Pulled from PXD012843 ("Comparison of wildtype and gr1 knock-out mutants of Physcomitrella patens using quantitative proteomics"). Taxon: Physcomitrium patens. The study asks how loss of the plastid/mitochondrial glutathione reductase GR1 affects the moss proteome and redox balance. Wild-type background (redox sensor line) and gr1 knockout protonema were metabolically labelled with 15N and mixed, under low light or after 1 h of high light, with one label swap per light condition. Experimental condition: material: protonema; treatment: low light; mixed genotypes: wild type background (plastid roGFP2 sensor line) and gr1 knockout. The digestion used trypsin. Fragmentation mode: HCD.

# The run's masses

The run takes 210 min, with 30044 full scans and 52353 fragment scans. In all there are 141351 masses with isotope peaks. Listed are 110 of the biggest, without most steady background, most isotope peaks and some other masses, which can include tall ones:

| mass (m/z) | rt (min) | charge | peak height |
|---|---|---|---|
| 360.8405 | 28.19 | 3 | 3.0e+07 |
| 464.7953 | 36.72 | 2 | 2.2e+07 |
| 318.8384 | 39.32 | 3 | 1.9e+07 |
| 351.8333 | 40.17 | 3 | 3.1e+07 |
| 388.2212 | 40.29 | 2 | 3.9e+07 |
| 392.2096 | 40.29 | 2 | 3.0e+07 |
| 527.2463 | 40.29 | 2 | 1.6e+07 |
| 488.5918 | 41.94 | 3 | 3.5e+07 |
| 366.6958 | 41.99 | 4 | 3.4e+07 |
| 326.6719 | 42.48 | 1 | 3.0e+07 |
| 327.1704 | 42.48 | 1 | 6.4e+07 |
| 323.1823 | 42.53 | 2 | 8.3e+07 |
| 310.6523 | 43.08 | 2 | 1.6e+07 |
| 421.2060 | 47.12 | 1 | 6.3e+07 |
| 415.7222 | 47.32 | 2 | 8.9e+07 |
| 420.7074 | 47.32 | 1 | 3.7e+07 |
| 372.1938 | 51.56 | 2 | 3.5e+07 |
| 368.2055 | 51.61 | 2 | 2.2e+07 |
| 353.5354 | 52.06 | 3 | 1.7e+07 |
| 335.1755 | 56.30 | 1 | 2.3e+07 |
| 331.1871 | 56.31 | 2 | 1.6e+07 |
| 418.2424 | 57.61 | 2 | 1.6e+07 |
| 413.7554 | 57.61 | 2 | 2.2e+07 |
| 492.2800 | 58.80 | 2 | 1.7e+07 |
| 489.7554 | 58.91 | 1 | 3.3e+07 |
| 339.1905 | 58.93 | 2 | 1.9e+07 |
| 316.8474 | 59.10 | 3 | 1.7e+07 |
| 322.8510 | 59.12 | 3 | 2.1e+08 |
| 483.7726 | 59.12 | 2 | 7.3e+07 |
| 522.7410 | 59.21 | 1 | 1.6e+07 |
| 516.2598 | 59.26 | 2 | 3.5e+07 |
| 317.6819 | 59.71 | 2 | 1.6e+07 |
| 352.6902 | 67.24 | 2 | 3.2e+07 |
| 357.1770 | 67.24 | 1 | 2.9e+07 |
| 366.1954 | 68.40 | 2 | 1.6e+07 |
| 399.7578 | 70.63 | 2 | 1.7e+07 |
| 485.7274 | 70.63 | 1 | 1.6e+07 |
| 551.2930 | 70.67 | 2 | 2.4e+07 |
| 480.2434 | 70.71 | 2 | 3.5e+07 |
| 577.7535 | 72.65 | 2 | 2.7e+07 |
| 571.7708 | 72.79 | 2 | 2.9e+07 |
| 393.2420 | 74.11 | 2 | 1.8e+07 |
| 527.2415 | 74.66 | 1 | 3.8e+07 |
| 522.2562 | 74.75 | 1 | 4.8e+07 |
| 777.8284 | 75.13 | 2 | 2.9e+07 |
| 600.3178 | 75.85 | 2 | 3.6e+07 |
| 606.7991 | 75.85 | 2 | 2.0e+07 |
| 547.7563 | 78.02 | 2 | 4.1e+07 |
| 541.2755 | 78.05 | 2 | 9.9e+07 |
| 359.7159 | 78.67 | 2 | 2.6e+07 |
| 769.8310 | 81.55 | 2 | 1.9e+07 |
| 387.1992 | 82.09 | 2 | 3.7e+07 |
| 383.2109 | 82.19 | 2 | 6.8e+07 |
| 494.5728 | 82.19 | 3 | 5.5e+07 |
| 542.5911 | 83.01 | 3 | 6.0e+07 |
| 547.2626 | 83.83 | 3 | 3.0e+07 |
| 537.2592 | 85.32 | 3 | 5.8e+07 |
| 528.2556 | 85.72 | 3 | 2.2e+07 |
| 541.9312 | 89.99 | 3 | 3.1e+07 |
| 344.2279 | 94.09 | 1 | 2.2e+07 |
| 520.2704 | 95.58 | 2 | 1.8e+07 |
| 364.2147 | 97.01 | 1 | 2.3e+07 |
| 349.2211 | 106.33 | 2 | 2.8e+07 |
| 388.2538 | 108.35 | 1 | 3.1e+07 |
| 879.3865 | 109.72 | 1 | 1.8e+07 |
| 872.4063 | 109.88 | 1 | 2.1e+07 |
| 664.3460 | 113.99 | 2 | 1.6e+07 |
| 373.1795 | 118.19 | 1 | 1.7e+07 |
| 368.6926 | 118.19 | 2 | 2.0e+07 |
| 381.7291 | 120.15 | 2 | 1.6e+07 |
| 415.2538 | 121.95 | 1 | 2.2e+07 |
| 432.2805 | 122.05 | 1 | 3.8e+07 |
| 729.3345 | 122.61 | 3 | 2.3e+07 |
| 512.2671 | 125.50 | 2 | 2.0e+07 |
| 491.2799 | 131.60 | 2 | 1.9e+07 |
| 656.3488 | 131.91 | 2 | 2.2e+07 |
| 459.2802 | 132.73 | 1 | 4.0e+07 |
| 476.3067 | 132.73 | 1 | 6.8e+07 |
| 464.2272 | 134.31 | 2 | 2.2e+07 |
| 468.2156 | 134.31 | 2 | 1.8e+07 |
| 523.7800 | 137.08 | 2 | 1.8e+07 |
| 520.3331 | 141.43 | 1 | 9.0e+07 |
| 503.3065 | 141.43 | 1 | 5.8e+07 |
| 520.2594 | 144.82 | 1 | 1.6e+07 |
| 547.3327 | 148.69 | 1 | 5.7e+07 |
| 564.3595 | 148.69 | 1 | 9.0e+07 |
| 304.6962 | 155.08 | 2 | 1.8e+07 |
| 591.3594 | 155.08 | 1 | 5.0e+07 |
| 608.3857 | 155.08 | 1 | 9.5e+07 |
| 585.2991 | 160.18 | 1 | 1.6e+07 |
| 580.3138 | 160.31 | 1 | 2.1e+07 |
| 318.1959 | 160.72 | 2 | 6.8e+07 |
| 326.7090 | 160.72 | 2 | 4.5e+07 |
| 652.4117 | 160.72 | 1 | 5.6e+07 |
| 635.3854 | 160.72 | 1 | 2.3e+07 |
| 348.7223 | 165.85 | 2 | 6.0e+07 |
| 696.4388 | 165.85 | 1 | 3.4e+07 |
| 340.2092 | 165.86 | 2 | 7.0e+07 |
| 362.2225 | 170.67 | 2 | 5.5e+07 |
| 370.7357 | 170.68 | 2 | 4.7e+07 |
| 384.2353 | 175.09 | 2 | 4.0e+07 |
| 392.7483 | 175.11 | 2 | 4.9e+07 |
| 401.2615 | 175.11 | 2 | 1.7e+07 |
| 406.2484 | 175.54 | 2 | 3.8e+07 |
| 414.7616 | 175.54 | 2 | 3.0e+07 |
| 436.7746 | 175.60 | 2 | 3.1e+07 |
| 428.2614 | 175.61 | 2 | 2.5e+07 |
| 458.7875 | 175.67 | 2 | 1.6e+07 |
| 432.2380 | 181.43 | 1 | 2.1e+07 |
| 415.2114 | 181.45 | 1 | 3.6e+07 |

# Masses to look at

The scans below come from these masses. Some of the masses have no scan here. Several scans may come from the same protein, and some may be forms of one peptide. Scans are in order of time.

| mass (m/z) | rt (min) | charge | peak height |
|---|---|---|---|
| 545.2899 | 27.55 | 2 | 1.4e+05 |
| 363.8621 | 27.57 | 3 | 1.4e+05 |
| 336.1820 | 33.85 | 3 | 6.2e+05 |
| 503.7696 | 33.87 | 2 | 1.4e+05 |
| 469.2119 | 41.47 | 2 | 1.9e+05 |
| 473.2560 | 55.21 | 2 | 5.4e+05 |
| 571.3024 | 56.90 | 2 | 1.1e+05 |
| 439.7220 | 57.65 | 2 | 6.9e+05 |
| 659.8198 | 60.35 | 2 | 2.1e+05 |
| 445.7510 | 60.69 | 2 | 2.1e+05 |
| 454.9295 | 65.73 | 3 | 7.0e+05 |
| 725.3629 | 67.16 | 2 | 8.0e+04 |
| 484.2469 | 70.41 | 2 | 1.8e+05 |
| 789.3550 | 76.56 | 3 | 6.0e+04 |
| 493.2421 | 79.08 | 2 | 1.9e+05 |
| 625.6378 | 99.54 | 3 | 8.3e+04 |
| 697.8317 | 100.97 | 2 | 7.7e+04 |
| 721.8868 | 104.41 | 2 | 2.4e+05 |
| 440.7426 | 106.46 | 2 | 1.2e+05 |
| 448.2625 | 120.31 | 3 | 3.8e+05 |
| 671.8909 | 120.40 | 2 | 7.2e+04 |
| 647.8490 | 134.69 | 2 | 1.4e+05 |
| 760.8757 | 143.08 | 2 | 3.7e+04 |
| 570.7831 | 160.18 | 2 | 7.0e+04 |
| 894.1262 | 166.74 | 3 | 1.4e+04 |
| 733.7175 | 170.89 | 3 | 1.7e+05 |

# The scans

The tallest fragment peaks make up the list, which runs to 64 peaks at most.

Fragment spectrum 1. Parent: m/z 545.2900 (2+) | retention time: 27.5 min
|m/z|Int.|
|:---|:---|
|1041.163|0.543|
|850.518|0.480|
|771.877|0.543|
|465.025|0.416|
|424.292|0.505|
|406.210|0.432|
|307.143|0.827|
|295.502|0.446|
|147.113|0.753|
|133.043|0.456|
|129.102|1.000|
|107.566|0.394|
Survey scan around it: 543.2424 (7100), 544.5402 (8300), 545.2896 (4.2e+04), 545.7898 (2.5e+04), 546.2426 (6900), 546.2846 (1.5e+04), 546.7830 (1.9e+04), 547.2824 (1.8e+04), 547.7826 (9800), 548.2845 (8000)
Identified fragments: 147.113 y1 +K; 307.143 y2 +C(cam); 406.210 y3 +V; 129.102 y1-H2O; 133.043 immonium C(cam)
Suggested sequence: KDQAQIVC(cam)K (high)

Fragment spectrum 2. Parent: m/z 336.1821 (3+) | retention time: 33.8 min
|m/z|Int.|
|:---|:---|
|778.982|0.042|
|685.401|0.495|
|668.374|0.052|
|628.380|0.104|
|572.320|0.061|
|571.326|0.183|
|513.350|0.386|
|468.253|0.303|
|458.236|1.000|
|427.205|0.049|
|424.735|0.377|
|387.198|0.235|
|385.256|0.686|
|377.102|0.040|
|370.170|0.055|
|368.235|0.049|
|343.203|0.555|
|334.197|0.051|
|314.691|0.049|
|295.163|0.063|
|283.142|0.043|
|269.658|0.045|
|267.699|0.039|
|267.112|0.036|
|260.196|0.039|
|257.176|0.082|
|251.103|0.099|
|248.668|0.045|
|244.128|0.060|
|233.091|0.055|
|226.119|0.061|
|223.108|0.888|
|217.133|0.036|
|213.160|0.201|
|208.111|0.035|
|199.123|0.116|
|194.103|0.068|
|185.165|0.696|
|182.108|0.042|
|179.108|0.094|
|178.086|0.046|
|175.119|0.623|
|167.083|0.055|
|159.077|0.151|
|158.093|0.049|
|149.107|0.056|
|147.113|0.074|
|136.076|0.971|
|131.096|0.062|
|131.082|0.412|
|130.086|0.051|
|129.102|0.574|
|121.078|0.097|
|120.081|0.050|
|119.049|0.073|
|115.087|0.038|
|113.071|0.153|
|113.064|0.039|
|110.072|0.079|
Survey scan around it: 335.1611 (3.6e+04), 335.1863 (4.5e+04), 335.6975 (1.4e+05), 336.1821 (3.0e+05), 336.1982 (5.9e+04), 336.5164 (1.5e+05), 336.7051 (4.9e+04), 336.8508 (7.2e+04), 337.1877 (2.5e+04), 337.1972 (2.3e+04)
Identified fragments: 175.119 y1 +R; 385.256 y3 +PL; 513.350 y4 +K; 257.176 y4 2+; 628.380 y5 +D; 314.691 y5 2+; 685.401 y6 +G; 343.203 y6 2+; 424.735 y7 2+ +Y; 468.253 y8 2+ +S; 159.077 b2 +AS; 158.093 y1-NH3; 368.235 y3-NH3; 248.668 y4-NH3 2+; 668.374 y6-NH3; 334.197 y6-H2O 2+; 131.082 a2; 223.108 internal SY-CO; 233.091 internal SY-H2O; 244.128 internal DK; 251.103 internal SY; 136.076 immonium Y
Suggested sequence: ASYGDKPLR (very high)

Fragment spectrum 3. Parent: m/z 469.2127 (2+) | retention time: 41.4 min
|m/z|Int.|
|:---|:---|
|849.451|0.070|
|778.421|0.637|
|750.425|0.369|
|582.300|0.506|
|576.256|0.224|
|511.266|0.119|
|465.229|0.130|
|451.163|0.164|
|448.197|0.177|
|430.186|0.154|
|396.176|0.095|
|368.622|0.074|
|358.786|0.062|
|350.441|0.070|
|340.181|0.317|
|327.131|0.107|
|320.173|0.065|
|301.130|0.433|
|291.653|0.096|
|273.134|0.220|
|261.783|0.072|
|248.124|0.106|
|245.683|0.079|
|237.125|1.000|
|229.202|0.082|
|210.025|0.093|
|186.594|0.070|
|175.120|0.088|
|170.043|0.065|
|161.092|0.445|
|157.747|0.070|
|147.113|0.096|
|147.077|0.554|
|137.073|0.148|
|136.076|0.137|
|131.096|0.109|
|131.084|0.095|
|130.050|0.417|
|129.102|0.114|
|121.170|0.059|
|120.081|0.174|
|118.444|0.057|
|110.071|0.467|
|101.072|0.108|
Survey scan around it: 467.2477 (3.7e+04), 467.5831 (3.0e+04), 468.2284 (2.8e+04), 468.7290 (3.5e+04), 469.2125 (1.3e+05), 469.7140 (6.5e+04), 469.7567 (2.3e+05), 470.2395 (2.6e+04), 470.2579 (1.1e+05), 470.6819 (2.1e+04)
Identified fragments: no ion series assigned
Suggested sequence: unassigned

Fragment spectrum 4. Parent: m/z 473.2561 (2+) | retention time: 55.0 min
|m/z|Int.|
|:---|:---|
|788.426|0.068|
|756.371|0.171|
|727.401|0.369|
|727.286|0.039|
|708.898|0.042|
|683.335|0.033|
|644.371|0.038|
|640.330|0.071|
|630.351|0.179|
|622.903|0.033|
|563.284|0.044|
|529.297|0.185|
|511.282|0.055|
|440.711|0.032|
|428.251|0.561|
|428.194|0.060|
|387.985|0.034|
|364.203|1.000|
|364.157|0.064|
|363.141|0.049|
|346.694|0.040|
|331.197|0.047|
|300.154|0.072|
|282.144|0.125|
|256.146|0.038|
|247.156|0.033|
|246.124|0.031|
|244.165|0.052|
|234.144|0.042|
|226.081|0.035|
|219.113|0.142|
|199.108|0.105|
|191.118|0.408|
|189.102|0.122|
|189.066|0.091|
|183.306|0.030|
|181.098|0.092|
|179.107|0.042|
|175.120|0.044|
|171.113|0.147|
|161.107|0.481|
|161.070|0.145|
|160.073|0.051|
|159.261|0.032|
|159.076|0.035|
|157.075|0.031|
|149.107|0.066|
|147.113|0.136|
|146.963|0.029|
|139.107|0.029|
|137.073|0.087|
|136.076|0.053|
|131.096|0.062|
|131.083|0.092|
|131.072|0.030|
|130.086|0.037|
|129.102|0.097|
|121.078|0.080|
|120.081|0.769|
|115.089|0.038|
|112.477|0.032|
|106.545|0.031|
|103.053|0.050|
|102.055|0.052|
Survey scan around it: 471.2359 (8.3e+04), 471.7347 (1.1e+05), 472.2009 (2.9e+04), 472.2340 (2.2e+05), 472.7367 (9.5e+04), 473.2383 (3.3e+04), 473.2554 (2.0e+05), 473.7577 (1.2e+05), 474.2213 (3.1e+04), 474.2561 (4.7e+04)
Identified fragments: 147.113 y1 +K; 234.144 y2 +S; 331.197 y3 +P; 428.251 y4 +P; 529.297 y5 +T; 630.351 y6 +T; 727.401 y7 +P; 364.203 y7 2+; 219.113 b2 +FA; 129.102 y1-H2O; 130.086 y1-NH3; 256.146 y5-H2O 2+; 191.118 a2; 171.113 internal PT-CO; 181.098 internal PT-H2O; 199.108 internal PT; 282.144 internal PPS; 300.154 internal PTT; 120.081 immonium F
Suggested sequence: FAPTTPPSK (very high)

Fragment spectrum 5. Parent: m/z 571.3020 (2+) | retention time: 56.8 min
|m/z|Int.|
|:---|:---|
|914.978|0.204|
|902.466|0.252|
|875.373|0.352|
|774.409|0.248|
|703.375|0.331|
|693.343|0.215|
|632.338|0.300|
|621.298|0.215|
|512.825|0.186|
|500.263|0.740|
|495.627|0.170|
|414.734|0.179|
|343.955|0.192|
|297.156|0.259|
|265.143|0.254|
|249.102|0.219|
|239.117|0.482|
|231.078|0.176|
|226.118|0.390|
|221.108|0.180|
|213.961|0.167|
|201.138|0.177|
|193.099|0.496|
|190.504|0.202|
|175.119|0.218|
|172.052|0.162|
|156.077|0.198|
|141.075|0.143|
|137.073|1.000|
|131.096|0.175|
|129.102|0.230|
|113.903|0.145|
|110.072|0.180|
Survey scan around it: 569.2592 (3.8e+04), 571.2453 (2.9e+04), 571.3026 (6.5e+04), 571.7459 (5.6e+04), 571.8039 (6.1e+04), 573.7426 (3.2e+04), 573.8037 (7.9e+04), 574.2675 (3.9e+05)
Identified fragments: 175.119 y1 +R; 632.338 y6; 703.375 y7 +A; 774.409 y8 +A; 902.466 y10 +GA; 500.263 y11 2+ +P; 297.156 b4; 226.118 internal APG
Suggested sequence: AAPGAAAAGSEIR (very high)

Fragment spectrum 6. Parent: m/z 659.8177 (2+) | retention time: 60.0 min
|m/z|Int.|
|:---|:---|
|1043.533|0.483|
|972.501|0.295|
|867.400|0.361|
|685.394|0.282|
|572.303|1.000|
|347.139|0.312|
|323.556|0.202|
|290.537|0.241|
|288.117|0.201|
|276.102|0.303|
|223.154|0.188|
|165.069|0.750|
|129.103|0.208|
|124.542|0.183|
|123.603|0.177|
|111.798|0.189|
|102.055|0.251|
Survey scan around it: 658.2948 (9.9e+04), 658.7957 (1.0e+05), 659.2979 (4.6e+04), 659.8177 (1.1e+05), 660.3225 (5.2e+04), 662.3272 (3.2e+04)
Identified fragments: 572.303 y5; 685.394 y6 +L; 972.501 y9 +DAT; 1043.533 y10 +A; 276.102 b2 +M(ox)Q; 347.139 b3 +A; 129.103 y1-H2O; 288.117 internal DAT; 102.055 immonium E
Suggested sequence: M(ox)QADATLPEAQK (high)

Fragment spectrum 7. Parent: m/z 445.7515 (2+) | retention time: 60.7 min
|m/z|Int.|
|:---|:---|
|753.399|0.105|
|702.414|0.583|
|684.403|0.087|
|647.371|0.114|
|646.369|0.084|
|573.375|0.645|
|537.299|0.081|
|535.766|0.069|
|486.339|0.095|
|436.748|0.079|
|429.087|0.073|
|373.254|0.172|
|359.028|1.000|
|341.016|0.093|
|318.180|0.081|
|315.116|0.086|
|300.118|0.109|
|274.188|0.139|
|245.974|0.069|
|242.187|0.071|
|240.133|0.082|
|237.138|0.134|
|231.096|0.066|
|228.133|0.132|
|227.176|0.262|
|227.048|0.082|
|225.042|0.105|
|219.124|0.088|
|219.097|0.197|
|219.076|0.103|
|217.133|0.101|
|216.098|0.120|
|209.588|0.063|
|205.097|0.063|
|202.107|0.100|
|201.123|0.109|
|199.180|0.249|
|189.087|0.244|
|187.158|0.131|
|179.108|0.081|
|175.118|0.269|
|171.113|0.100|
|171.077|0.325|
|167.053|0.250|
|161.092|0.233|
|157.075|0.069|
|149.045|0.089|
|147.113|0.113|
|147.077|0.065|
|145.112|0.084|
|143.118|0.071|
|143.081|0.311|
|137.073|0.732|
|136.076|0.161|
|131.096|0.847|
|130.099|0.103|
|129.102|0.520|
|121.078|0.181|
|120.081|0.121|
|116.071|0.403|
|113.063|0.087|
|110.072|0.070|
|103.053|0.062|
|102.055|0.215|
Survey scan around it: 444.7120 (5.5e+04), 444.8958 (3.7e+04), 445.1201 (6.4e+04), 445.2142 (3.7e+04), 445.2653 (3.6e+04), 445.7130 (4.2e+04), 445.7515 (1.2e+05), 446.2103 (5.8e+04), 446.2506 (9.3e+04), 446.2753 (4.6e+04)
Identified fragments: 175.118 y1 +R; 274.188 y2 +V; 373.254 y3 +V; 486.339 y4 +L; 573.375 y5 +S; 702.414 y6 +E; 189.087 b2 +ST; 684.403 y6-H2O; 171.077 b2-H2O; 300.118 b3-H2O; 161.092 a2; 436.748 precursor-H2O 2+; 102.055 immonium E
Suggested sequence: STESLVVR (very high)

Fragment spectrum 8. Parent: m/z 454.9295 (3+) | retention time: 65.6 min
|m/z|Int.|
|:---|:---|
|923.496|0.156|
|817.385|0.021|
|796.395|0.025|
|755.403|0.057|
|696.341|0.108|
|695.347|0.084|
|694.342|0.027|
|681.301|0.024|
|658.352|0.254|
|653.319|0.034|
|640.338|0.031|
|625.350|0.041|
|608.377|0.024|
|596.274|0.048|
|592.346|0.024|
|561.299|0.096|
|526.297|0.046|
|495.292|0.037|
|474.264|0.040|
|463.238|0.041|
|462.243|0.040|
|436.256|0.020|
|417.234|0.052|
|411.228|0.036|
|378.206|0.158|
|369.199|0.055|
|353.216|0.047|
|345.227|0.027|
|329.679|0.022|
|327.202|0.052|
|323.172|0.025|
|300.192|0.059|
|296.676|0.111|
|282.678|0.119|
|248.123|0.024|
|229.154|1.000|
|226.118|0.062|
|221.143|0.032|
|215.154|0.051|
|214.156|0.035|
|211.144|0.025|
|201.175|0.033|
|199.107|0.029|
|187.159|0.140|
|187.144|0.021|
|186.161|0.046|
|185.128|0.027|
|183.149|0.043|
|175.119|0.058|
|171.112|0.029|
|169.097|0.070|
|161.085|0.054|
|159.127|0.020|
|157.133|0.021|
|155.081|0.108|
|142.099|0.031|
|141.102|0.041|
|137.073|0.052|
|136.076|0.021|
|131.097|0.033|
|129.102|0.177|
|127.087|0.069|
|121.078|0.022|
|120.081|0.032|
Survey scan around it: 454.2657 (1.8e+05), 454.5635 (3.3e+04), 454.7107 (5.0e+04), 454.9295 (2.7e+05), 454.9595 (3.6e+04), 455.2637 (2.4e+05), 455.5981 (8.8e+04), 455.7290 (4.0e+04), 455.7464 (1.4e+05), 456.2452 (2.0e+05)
Identified fragments: 175.119 y1 +R; 345.227 y3 +AV; 474.264 y4 +E; 561.299 y5 +S; 658.352 y6 +P; 329.679 y6 2+; 755.403 y7 +P; 378.206 y7 2+; 923.496 y9 +PA; 526.297 y10 2+ +K; 625.350 y12 2+ +PT; 417.234 y12 3+; 211.144 b2 +LP; 608.377 b6; 353.216 b7 2+ +P; 640.338 y6-H2O; 369.199 y7-H2O 2+; 436.256 b9-H2O 2+; 183.149 a2; 327.202 internal PTK; 495.292 internal PTKPA; 592.346 internal PTKPAP
Suggested sequence: LPTKPAPPSEAVR (very high)

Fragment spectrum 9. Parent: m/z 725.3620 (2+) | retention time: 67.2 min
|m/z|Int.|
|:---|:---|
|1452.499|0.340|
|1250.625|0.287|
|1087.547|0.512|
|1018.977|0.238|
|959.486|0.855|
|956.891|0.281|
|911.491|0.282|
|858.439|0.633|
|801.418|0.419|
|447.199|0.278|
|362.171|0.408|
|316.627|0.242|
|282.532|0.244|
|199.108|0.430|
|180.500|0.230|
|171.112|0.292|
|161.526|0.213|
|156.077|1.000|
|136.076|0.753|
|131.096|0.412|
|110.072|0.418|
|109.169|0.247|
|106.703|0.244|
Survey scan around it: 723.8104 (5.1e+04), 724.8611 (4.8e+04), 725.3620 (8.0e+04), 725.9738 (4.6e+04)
Identified fragments: 801.418 y8; 858.439 y9 +G; 959.486 y10 +T; 1087.547 y11 +Q; 1250.625 y12 +Y; 199.108 b2 +TP; 362.171 b3 +Y; 171.112 a2; 136.076 immonium Y
Suggested sequence: TPYQTGPTSGGINR as its M+1 isotope (high)

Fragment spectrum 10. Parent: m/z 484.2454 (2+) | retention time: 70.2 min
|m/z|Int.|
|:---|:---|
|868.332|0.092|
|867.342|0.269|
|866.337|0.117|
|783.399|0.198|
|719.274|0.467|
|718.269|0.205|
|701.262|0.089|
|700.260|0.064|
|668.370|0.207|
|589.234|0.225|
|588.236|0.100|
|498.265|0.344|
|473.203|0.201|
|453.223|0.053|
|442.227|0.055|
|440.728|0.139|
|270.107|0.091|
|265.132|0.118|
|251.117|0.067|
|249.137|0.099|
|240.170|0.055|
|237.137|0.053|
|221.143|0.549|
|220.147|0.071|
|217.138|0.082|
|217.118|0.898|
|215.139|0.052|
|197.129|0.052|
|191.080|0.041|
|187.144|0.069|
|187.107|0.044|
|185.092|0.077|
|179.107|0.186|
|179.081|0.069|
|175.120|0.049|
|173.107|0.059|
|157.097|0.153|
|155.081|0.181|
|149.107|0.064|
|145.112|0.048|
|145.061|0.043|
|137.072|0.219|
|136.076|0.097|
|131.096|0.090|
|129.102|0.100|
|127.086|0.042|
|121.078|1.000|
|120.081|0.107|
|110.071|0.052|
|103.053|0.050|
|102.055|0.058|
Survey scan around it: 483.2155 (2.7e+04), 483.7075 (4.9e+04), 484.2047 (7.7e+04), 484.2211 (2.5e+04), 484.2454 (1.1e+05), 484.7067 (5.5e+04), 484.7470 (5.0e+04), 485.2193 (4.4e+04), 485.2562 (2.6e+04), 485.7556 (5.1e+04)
Identified fragments: no ion series assigned
Suggested sequence: none found

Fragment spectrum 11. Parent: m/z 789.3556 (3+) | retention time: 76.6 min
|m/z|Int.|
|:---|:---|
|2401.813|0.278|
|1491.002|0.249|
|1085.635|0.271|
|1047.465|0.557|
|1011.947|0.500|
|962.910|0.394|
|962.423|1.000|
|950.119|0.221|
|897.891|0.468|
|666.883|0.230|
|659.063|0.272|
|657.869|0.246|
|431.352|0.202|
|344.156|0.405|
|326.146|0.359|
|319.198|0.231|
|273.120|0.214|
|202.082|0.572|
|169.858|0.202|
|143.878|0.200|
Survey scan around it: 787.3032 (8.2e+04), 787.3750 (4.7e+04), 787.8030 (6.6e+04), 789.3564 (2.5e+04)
Identified fragments: 319.198 y3 +TAK; 897.891 y17 2+; 962.423 y18 2+ +E; 1011.947 y19 2+ +V; 1047.465 y20 2+ +A; 202.082 b3 +SGG; 273.120 b4 +A; 344.156 b5 +A; 326.146 b5-H2O
Suggested sequence: SGGAAVESAADEEGEDKDSEITAK (high)

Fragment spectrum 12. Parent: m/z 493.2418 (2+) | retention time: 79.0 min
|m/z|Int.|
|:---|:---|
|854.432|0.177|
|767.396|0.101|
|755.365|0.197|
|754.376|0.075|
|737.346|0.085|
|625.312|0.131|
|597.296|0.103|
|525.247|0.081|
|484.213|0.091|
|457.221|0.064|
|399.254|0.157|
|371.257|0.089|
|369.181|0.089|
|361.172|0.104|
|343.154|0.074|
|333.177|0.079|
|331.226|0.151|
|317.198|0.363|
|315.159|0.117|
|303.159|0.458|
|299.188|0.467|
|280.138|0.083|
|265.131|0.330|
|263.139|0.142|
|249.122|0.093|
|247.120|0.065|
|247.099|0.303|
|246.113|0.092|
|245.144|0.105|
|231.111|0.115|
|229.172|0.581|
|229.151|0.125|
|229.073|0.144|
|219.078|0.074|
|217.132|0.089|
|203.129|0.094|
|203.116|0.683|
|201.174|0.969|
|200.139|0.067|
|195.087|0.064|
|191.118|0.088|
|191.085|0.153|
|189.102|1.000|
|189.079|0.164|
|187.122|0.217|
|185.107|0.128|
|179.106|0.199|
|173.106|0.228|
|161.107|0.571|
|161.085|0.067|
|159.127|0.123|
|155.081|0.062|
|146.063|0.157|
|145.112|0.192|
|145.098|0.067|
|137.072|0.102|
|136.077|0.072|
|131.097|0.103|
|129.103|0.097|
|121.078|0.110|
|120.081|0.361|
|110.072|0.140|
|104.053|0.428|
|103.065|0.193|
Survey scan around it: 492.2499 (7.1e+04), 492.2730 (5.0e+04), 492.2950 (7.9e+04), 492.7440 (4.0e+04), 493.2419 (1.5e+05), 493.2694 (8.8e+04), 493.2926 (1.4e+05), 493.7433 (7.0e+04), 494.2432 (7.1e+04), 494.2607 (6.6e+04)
Identified fragments: 484.213 y5; 597.296 y6 +I; 767.396 y8 +GL; 854.432 y9 +S; 219.078 b2 +MS; 191.085 a2; 104.053 immonium M; 110.072 immonium H
Suggested sequence: MSGLIHGPSS (low)

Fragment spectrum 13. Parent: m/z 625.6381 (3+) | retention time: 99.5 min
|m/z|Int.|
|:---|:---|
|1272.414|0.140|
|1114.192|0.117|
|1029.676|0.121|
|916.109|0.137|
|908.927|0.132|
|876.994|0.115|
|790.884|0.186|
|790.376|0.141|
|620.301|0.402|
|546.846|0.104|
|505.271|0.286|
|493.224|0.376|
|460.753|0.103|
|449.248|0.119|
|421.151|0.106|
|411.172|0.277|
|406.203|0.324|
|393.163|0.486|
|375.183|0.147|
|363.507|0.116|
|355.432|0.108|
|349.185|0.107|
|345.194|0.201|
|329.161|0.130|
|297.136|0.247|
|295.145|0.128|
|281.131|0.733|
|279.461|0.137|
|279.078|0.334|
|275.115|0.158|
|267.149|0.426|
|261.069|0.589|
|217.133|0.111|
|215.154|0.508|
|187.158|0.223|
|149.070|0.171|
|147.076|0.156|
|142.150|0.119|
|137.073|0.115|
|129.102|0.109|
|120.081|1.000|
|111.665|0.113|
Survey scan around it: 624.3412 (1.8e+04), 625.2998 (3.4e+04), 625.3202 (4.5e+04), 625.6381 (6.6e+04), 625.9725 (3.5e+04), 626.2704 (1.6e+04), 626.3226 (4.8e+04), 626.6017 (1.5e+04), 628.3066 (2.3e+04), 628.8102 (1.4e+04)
Identified fragments: 349.185 y3 +SSR; 406.203 y4 +G; 505.271 y5 +V; 620.301 y6 +D; 790.376 y15 2+; 295.145 b2 +FF; 267.149 a2; 120.081 immonium F; 790.884 y15 2+ 13C
Suggested sequence: FFSNTSKDEVVDVGSSR as its M+1 isotope (high)

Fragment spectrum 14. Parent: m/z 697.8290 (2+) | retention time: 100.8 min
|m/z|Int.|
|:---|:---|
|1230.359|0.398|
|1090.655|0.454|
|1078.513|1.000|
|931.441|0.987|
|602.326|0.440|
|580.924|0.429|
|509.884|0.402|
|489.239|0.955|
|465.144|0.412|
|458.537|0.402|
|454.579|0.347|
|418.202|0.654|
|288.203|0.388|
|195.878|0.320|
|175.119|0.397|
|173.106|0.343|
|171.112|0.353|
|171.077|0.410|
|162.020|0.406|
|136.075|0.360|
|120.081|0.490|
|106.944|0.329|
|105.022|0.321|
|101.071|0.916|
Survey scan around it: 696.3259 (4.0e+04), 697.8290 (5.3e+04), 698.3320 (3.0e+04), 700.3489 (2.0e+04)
Identified fragments: 175.119 y1 +R; 418.202 y4 +GGE; 489.239 y5 +A; 602.326 y6 +I; 931.441 y9 +EEA; 1078.513 y10 +F; 171.077 b2-H2O; 101.071 immonium Q; 120.081 immonium F
Suggested sequence: STQFEEAIAGGER (very high)

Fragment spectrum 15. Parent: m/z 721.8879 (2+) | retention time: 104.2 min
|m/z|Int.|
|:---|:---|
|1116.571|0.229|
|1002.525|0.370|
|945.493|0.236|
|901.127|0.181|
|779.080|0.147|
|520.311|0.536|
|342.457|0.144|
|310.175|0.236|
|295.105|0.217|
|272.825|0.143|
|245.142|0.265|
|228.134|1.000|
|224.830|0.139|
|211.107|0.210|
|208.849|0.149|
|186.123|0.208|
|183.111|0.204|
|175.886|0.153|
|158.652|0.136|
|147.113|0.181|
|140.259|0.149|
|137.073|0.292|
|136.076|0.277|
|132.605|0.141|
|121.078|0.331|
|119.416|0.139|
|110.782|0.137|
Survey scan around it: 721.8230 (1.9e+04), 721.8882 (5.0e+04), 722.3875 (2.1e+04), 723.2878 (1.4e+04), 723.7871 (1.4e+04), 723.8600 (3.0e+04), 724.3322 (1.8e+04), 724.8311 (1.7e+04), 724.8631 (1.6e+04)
Identified fragments: 147.113 y1 +K; 310.175 y2 +Y; 520.311 y4 +PL; 945.493 y8; 1002.525 y9 +G; 1116.571 y10 +N; 228.134 b2 +IN; 211.107 b2-NH3; 136.076 immonium Y
Suggested sequence: INVNGPQEAPLYK (very high)

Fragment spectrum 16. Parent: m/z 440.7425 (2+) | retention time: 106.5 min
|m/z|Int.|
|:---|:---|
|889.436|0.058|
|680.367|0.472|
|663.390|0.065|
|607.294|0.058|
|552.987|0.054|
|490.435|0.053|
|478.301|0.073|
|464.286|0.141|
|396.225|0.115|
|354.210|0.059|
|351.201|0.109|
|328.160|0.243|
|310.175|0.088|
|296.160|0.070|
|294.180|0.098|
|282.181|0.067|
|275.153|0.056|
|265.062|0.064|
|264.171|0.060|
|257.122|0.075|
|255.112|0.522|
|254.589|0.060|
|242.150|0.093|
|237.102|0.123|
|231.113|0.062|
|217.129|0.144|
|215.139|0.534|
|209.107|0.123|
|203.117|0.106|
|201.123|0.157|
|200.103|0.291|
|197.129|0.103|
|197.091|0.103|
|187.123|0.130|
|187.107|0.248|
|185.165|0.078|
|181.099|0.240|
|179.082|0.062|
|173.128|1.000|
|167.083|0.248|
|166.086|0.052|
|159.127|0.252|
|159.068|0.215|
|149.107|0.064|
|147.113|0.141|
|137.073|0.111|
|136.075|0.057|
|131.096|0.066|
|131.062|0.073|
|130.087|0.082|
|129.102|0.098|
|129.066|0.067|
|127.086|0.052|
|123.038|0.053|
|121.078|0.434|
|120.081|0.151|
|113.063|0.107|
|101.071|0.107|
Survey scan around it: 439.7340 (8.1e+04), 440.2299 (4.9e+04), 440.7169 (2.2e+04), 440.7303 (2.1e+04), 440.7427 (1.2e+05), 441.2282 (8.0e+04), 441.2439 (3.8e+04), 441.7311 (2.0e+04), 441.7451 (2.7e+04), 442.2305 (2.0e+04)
Identified fragments: 147.113 y1 +K; 294.180 y2 +F; 351.201 y3 +G; 464.286 y4 +L; 680.367 y6 +SE; 201.123 b2 +SL; 129.102 y1-H2O; 130.087 y1-NH3; 173.128 a2; 120.081 immonium F
Suggested sequence: SLSELGFK (very high)

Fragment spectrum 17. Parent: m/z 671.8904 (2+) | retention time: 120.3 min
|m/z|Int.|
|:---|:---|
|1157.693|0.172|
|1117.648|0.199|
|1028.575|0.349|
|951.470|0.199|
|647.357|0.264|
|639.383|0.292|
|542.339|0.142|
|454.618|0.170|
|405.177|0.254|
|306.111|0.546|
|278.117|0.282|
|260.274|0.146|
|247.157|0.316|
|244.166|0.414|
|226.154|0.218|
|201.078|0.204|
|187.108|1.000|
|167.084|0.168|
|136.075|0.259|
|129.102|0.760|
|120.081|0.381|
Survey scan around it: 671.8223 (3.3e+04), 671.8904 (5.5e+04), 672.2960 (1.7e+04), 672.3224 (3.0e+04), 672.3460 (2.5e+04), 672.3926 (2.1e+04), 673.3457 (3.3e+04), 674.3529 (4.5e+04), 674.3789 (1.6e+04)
Identified fragments: 187.108 y2 +PA; 226.154 b2 +KP; 639.383 b6; 1028.575 b9 +EFL; 120.081 immonium F
Suggested sequence: KPVSINEFLKPA (high)

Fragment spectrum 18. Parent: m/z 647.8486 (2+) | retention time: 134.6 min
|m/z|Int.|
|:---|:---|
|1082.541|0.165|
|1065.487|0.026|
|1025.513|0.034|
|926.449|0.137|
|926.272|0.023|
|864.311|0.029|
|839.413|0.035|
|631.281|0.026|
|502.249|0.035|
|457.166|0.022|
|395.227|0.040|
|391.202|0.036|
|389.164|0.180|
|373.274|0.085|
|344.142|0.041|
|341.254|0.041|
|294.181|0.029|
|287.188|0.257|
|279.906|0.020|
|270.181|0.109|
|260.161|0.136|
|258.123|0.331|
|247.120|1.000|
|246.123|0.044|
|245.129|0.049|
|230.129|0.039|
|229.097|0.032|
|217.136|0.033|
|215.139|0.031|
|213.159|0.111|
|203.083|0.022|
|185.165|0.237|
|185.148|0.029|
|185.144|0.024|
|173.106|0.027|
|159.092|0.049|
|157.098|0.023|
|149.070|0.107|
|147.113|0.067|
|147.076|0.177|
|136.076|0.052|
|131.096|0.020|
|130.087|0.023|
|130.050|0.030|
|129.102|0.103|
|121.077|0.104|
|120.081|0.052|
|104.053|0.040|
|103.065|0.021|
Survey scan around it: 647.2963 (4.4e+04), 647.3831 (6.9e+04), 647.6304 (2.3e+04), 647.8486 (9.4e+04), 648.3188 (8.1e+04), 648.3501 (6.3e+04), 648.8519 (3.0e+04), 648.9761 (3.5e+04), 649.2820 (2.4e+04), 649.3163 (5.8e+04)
Identified fragments: 147.113 y1 +K; 294.181 y2 +F; 395.227 y3 +T; 839.413 y7; 926.449 y8 +S; 1025.513 y9 +V; 1082.541 y10 +G; 213.159 b2 +VL; 270.181 b3 +G; 129.102 y1-H2O; 130.087 y1-NH3; 185.165 a2; 120.081 immonium F
Suggested sequence: VLGVSDESITFK (very high)

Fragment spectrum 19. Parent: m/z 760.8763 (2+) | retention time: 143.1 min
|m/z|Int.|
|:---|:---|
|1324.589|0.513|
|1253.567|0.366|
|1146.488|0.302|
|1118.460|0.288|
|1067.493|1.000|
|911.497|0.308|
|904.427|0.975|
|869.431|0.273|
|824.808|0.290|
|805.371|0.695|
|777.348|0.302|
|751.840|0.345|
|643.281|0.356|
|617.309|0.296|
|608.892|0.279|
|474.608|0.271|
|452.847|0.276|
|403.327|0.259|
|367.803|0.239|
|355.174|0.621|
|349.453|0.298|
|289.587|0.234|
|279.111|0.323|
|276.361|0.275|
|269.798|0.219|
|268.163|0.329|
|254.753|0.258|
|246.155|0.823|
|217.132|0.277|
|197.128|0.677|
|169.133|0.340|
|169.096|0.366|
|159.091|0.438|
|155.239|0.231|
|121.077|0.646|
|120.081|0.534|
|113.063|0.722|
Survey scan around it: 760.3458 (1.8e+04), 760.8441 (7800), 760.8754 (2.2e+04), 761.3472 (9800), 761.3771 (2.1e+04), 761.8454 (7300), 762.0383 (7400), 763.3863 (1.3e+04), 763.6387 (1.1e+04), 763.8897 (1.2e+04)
Identified fragments: 246.155 y2 +AR; 805.371 y7; 904.427 y8 +V; 1067.493 y9 +Y; 1253.567 y10 +W; 1324.589 y11 +A; 197.128 b2 +VP; 268.163 b3 +A; 617.309 b5 +WY; 169.133 a2; 355.174 internal PAW; 159.091 immonium W
Suggested sequence: VPAWYVTVEDDAR (very high)

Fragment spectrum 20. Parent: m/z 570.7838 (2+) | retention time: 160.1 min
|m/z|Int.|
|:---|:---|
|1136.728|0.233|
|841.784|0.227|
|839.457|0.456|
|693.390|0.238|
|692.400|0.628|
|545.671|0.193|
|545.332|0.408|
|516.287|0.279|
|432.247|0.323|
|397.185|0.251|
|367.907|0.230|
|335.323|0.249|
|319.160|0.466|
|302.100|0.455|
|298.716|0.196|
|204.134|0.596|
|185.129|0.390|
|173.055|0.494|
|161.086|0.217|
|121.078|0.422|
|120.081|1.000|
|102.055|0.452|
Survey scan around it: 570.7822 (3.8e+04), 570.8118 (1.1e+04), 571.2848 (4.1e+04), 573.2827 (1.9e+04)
Identified fragments: 204.134 y2 +GK; 319.160 y3 +D; 432.247 y4 +L; 545.332 y5 +L; 692.400 y6 +F; 839.457 y7 +F; 173.055 b2 +DG; 302.100 b3 +E; 102.055 immonium E; 120.081 immonium F
Suggested sequence: DGEFFLLDGK (very high)

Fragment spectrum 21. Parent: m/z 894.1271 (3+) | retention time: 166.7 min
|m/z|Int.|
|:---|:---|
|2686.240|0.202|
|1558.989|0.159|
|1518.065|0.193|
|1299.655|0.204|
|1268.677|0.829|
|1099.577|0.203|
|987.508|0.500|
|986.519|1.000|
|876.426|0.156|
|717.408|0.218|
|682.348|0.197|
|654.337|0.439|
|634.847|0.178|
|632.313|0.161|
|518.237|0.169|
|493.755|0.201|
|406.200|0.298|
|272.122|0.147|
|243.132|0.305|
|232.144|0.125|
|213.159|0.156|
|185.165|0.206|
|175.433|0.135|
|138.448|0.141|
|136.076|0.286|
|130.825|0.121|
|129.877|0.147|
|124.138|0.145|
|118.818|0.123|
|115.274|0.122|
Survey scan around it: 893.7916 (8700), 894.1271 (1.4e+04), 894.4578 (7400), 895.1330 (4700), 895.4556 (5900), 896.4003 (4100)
Identified fragments: 232.144 y2 +GR; 717.408 y6; 986.519 y9 +PGD; 493.755 y9 2+; 1099.577 y10 +L; 1299.655 y12 +AE; 654.337 b6; 682.348 b14-NH3 2+; 272.122 internal AAE
Suggested sequence: HLGQFAPLGGETTAAELPGDWVSIGR as its M+1 isotope (low)

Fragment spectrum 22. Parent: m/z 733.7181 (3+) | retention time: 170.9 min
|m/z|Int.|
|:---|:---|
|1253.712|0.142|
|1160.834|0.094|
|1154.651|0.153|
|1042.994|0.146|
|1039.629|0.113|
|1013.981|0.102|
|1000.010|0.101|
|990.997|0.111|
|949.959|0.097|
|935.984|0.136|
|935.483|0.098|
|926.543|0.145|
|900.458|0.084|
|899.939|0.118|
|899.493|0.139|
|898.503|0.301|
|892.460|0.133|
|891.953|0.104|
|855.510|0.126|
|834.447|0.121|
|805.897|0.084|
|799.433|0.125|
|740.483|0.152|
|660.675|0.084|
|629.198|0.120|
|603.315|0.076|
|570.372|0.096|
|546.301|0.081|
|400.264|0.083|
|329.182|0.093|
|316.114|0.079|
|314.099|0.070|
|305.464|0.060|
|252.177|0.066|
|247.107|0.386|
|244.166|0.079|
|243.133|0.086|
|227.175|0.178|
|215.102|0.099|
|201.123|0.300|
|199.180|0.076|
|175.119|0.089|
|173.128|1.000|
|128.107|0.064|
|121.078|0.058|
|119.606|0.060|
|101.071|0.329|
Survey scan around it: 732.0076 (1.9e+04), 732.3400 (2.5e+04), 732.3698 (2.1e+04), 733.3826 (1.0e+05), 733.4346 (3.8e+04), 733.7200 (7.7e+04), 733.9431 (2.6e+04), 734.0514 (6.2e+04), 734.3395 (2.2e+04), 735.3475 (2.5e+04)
Identified fragments: 244.166 y2 +PK; 400.264 y3 +R; 570.372 y5 +GL; 740.483 y7 +GL; 855.510 y8 +D; 926.543 y9 +A; 1039.629 y10 +L; 1154.651 y11 +D; 1253.712 y12 +V; 834.447 y16 2+; 891.953 y17 2+ +D; 935.483 y18 2+ +S; 201.123 b2 +SI; 329.182 b3 +Q; 990.997 y19-NH3 2+; 173.128 a2; 215.102 internal DV; 316.114 internal DAE; 101.071 immonium Q; 892.460 y17 2+ 13C; 935.984 y18 2+ 13C
Suggested sequence: SIQSDAEDVVDLADGLGLRPK as its M+1 isotope (very high)

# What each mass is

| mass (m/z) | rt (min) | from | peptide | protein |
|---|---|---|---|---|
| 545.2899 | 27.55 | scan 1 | KDQAQIVC(cam)K | Uncharacterized protein (A0A2K1KTD0) |
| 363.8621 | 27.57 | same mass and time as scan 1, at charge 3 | KDQAQIVC(cam)K | Uncharacterized protein (A0A2K1KTD0) |
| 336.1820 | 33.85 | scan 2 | ASYGDKPLR | Hyaluronan/mRNA-binding protein domain-containing protein (A9U338) |
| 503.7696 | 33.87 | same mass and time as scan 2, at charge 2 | ASYGDKPLR | Hyaluronan/mRNA-binding protein domain-containing protein (A9U338) |
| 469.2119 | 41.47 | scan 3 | unknown | - |
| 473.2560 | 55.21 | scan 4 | FAPTTPPSK | Glutathione peroxidase (A9SNN4) |
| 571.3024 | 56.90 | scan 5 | AAPGAAAAGSEIR | Sec16 Sec23-binding domain-containing protein (A0A7I4FK34) |
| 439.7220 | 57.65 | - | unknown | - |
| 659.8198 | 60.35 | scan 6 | M(ox)QADATLPEAQK | Uncharacterized protein (A9TQC3) |
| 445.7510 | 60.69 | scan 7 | STESLVVR | assimilatory sulfite reductase (ferredoxin) (A0A2K1KLS5) |
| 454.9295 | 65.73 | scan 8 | LPTKPAPPSEAVR | Hyaluronan/mRNA-binding protein domain-containing protein (A9U338) |
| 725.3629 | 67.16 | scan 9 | TPYQTGPTSGGINR as its M+1 isotope | Eukaryotic translation initiation factor 3 subunit C (A0A2K1ICI9) |
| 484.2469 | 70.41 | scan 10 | unknown | - |
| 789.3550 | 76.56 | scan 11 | SGGAAVESAADEEGEDKDSEITAK | Eukaryotic translation initiation factor 3 subunit C (A0A2K1ICI9) |
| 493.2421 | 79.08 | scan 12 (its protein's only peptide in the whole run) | MSGLIHGPSS (uncertain) | Lactoylglutathione lyase (A0A7I3ZXM8), if the peptide is right (rests on one peptide) |
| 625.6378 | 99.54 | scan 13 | FFSNTSKDEVVDVGSSR as its M+1 isotope | Rhodanese domain-containing protein (A9SZ30) |
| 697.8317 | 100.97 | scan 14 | STQFEEAIAGGER | Sec16 Sec23-binding domain-containing protein (A0A7I4FK34) |
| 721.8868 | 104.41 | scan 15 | INVNGPQEAPLYK | Glutathione peroxidase (A9SNN4) |
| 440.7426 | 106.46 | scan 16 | SLSELGFK | Rhodanese domain-containing protein (A9SZ30) |
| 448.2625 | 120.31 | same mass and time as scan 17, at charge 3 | KPVSINEFLKPA | Hyaluronan/mRNA-binding protein domain-containing protein (A9U338) |
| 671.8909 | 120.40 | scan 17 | KPVSINEFLKPA | Hyaluronan/mRNA-binding protein domain-containing protein (A9U338) |
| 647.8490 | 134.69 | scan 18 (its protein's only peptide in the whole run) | VLGVSDESITFK | NADH:ubiquinone reductase (non-electrogenic) (A0A2K1J4N3) (rests on one peptide) |
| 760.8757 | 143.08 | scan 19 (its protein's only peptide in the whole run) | VPAWYVTVEDDAR | valine--tRNA ligase (A0A2K1L0W1) (rests on one peptide) |
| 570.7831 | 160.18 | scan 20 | DGEFFLLDGK | Serpin domain-containing protein (A9SJW0) |
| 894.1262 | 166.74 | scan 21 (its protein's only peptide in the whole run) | HLGQFAPLGGETTAAELPGDWVSIGR as its M+1 isotope (uncertain) | NADH:ubiquinone reductase (non-electrogenic) (A0A2K1J4N3), if the peptide is right (rests on one peptide) |
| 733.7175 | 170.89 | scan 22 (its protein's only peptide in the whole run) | SIQSDAEDVVDLADGLGLRPK as its M+1 isotope | AB hydrolase-1 domain-containing protein (A0A2K1IJM0) (rests on one peptide) |

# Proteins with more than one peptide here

- Scans 2, 8 and 17: 3 peptides of Hyaluronan/mRNA-binding protein domain-containing protein (LOC112293191, A9U338). These scans cover residues 48-60, 120-128 and 320-331 of its 403 residues.
- Scans 4 and 15: 2 peptides of Glutathione peroxidase (LOC112294686, A9SNN4). These scans cover residues 104-116 and 151-159 of its 170 residues.
- Scans 5 and 14: 2 peptides of Sec16 Sec23-binding domain-containing protein (LOC112276713, A0A7I4FK34). These scans cover residues 420-432 and 446-458 of its 1195 residues.
- Scans 9 and 11: 2 peptides of Eukaryotic translation initiation factor 3 subunit C (LOC112277880, A0A2K1ICI9). These scans cover residues 445-468 and 918-931 of its 953 residues.
- Scans 13 and 16: 2 peptides of Rhodanese domain-containing protein (LOC112280635, A9SZ30). These scans cover residues 355-362 and 409-425 of its 435 residues.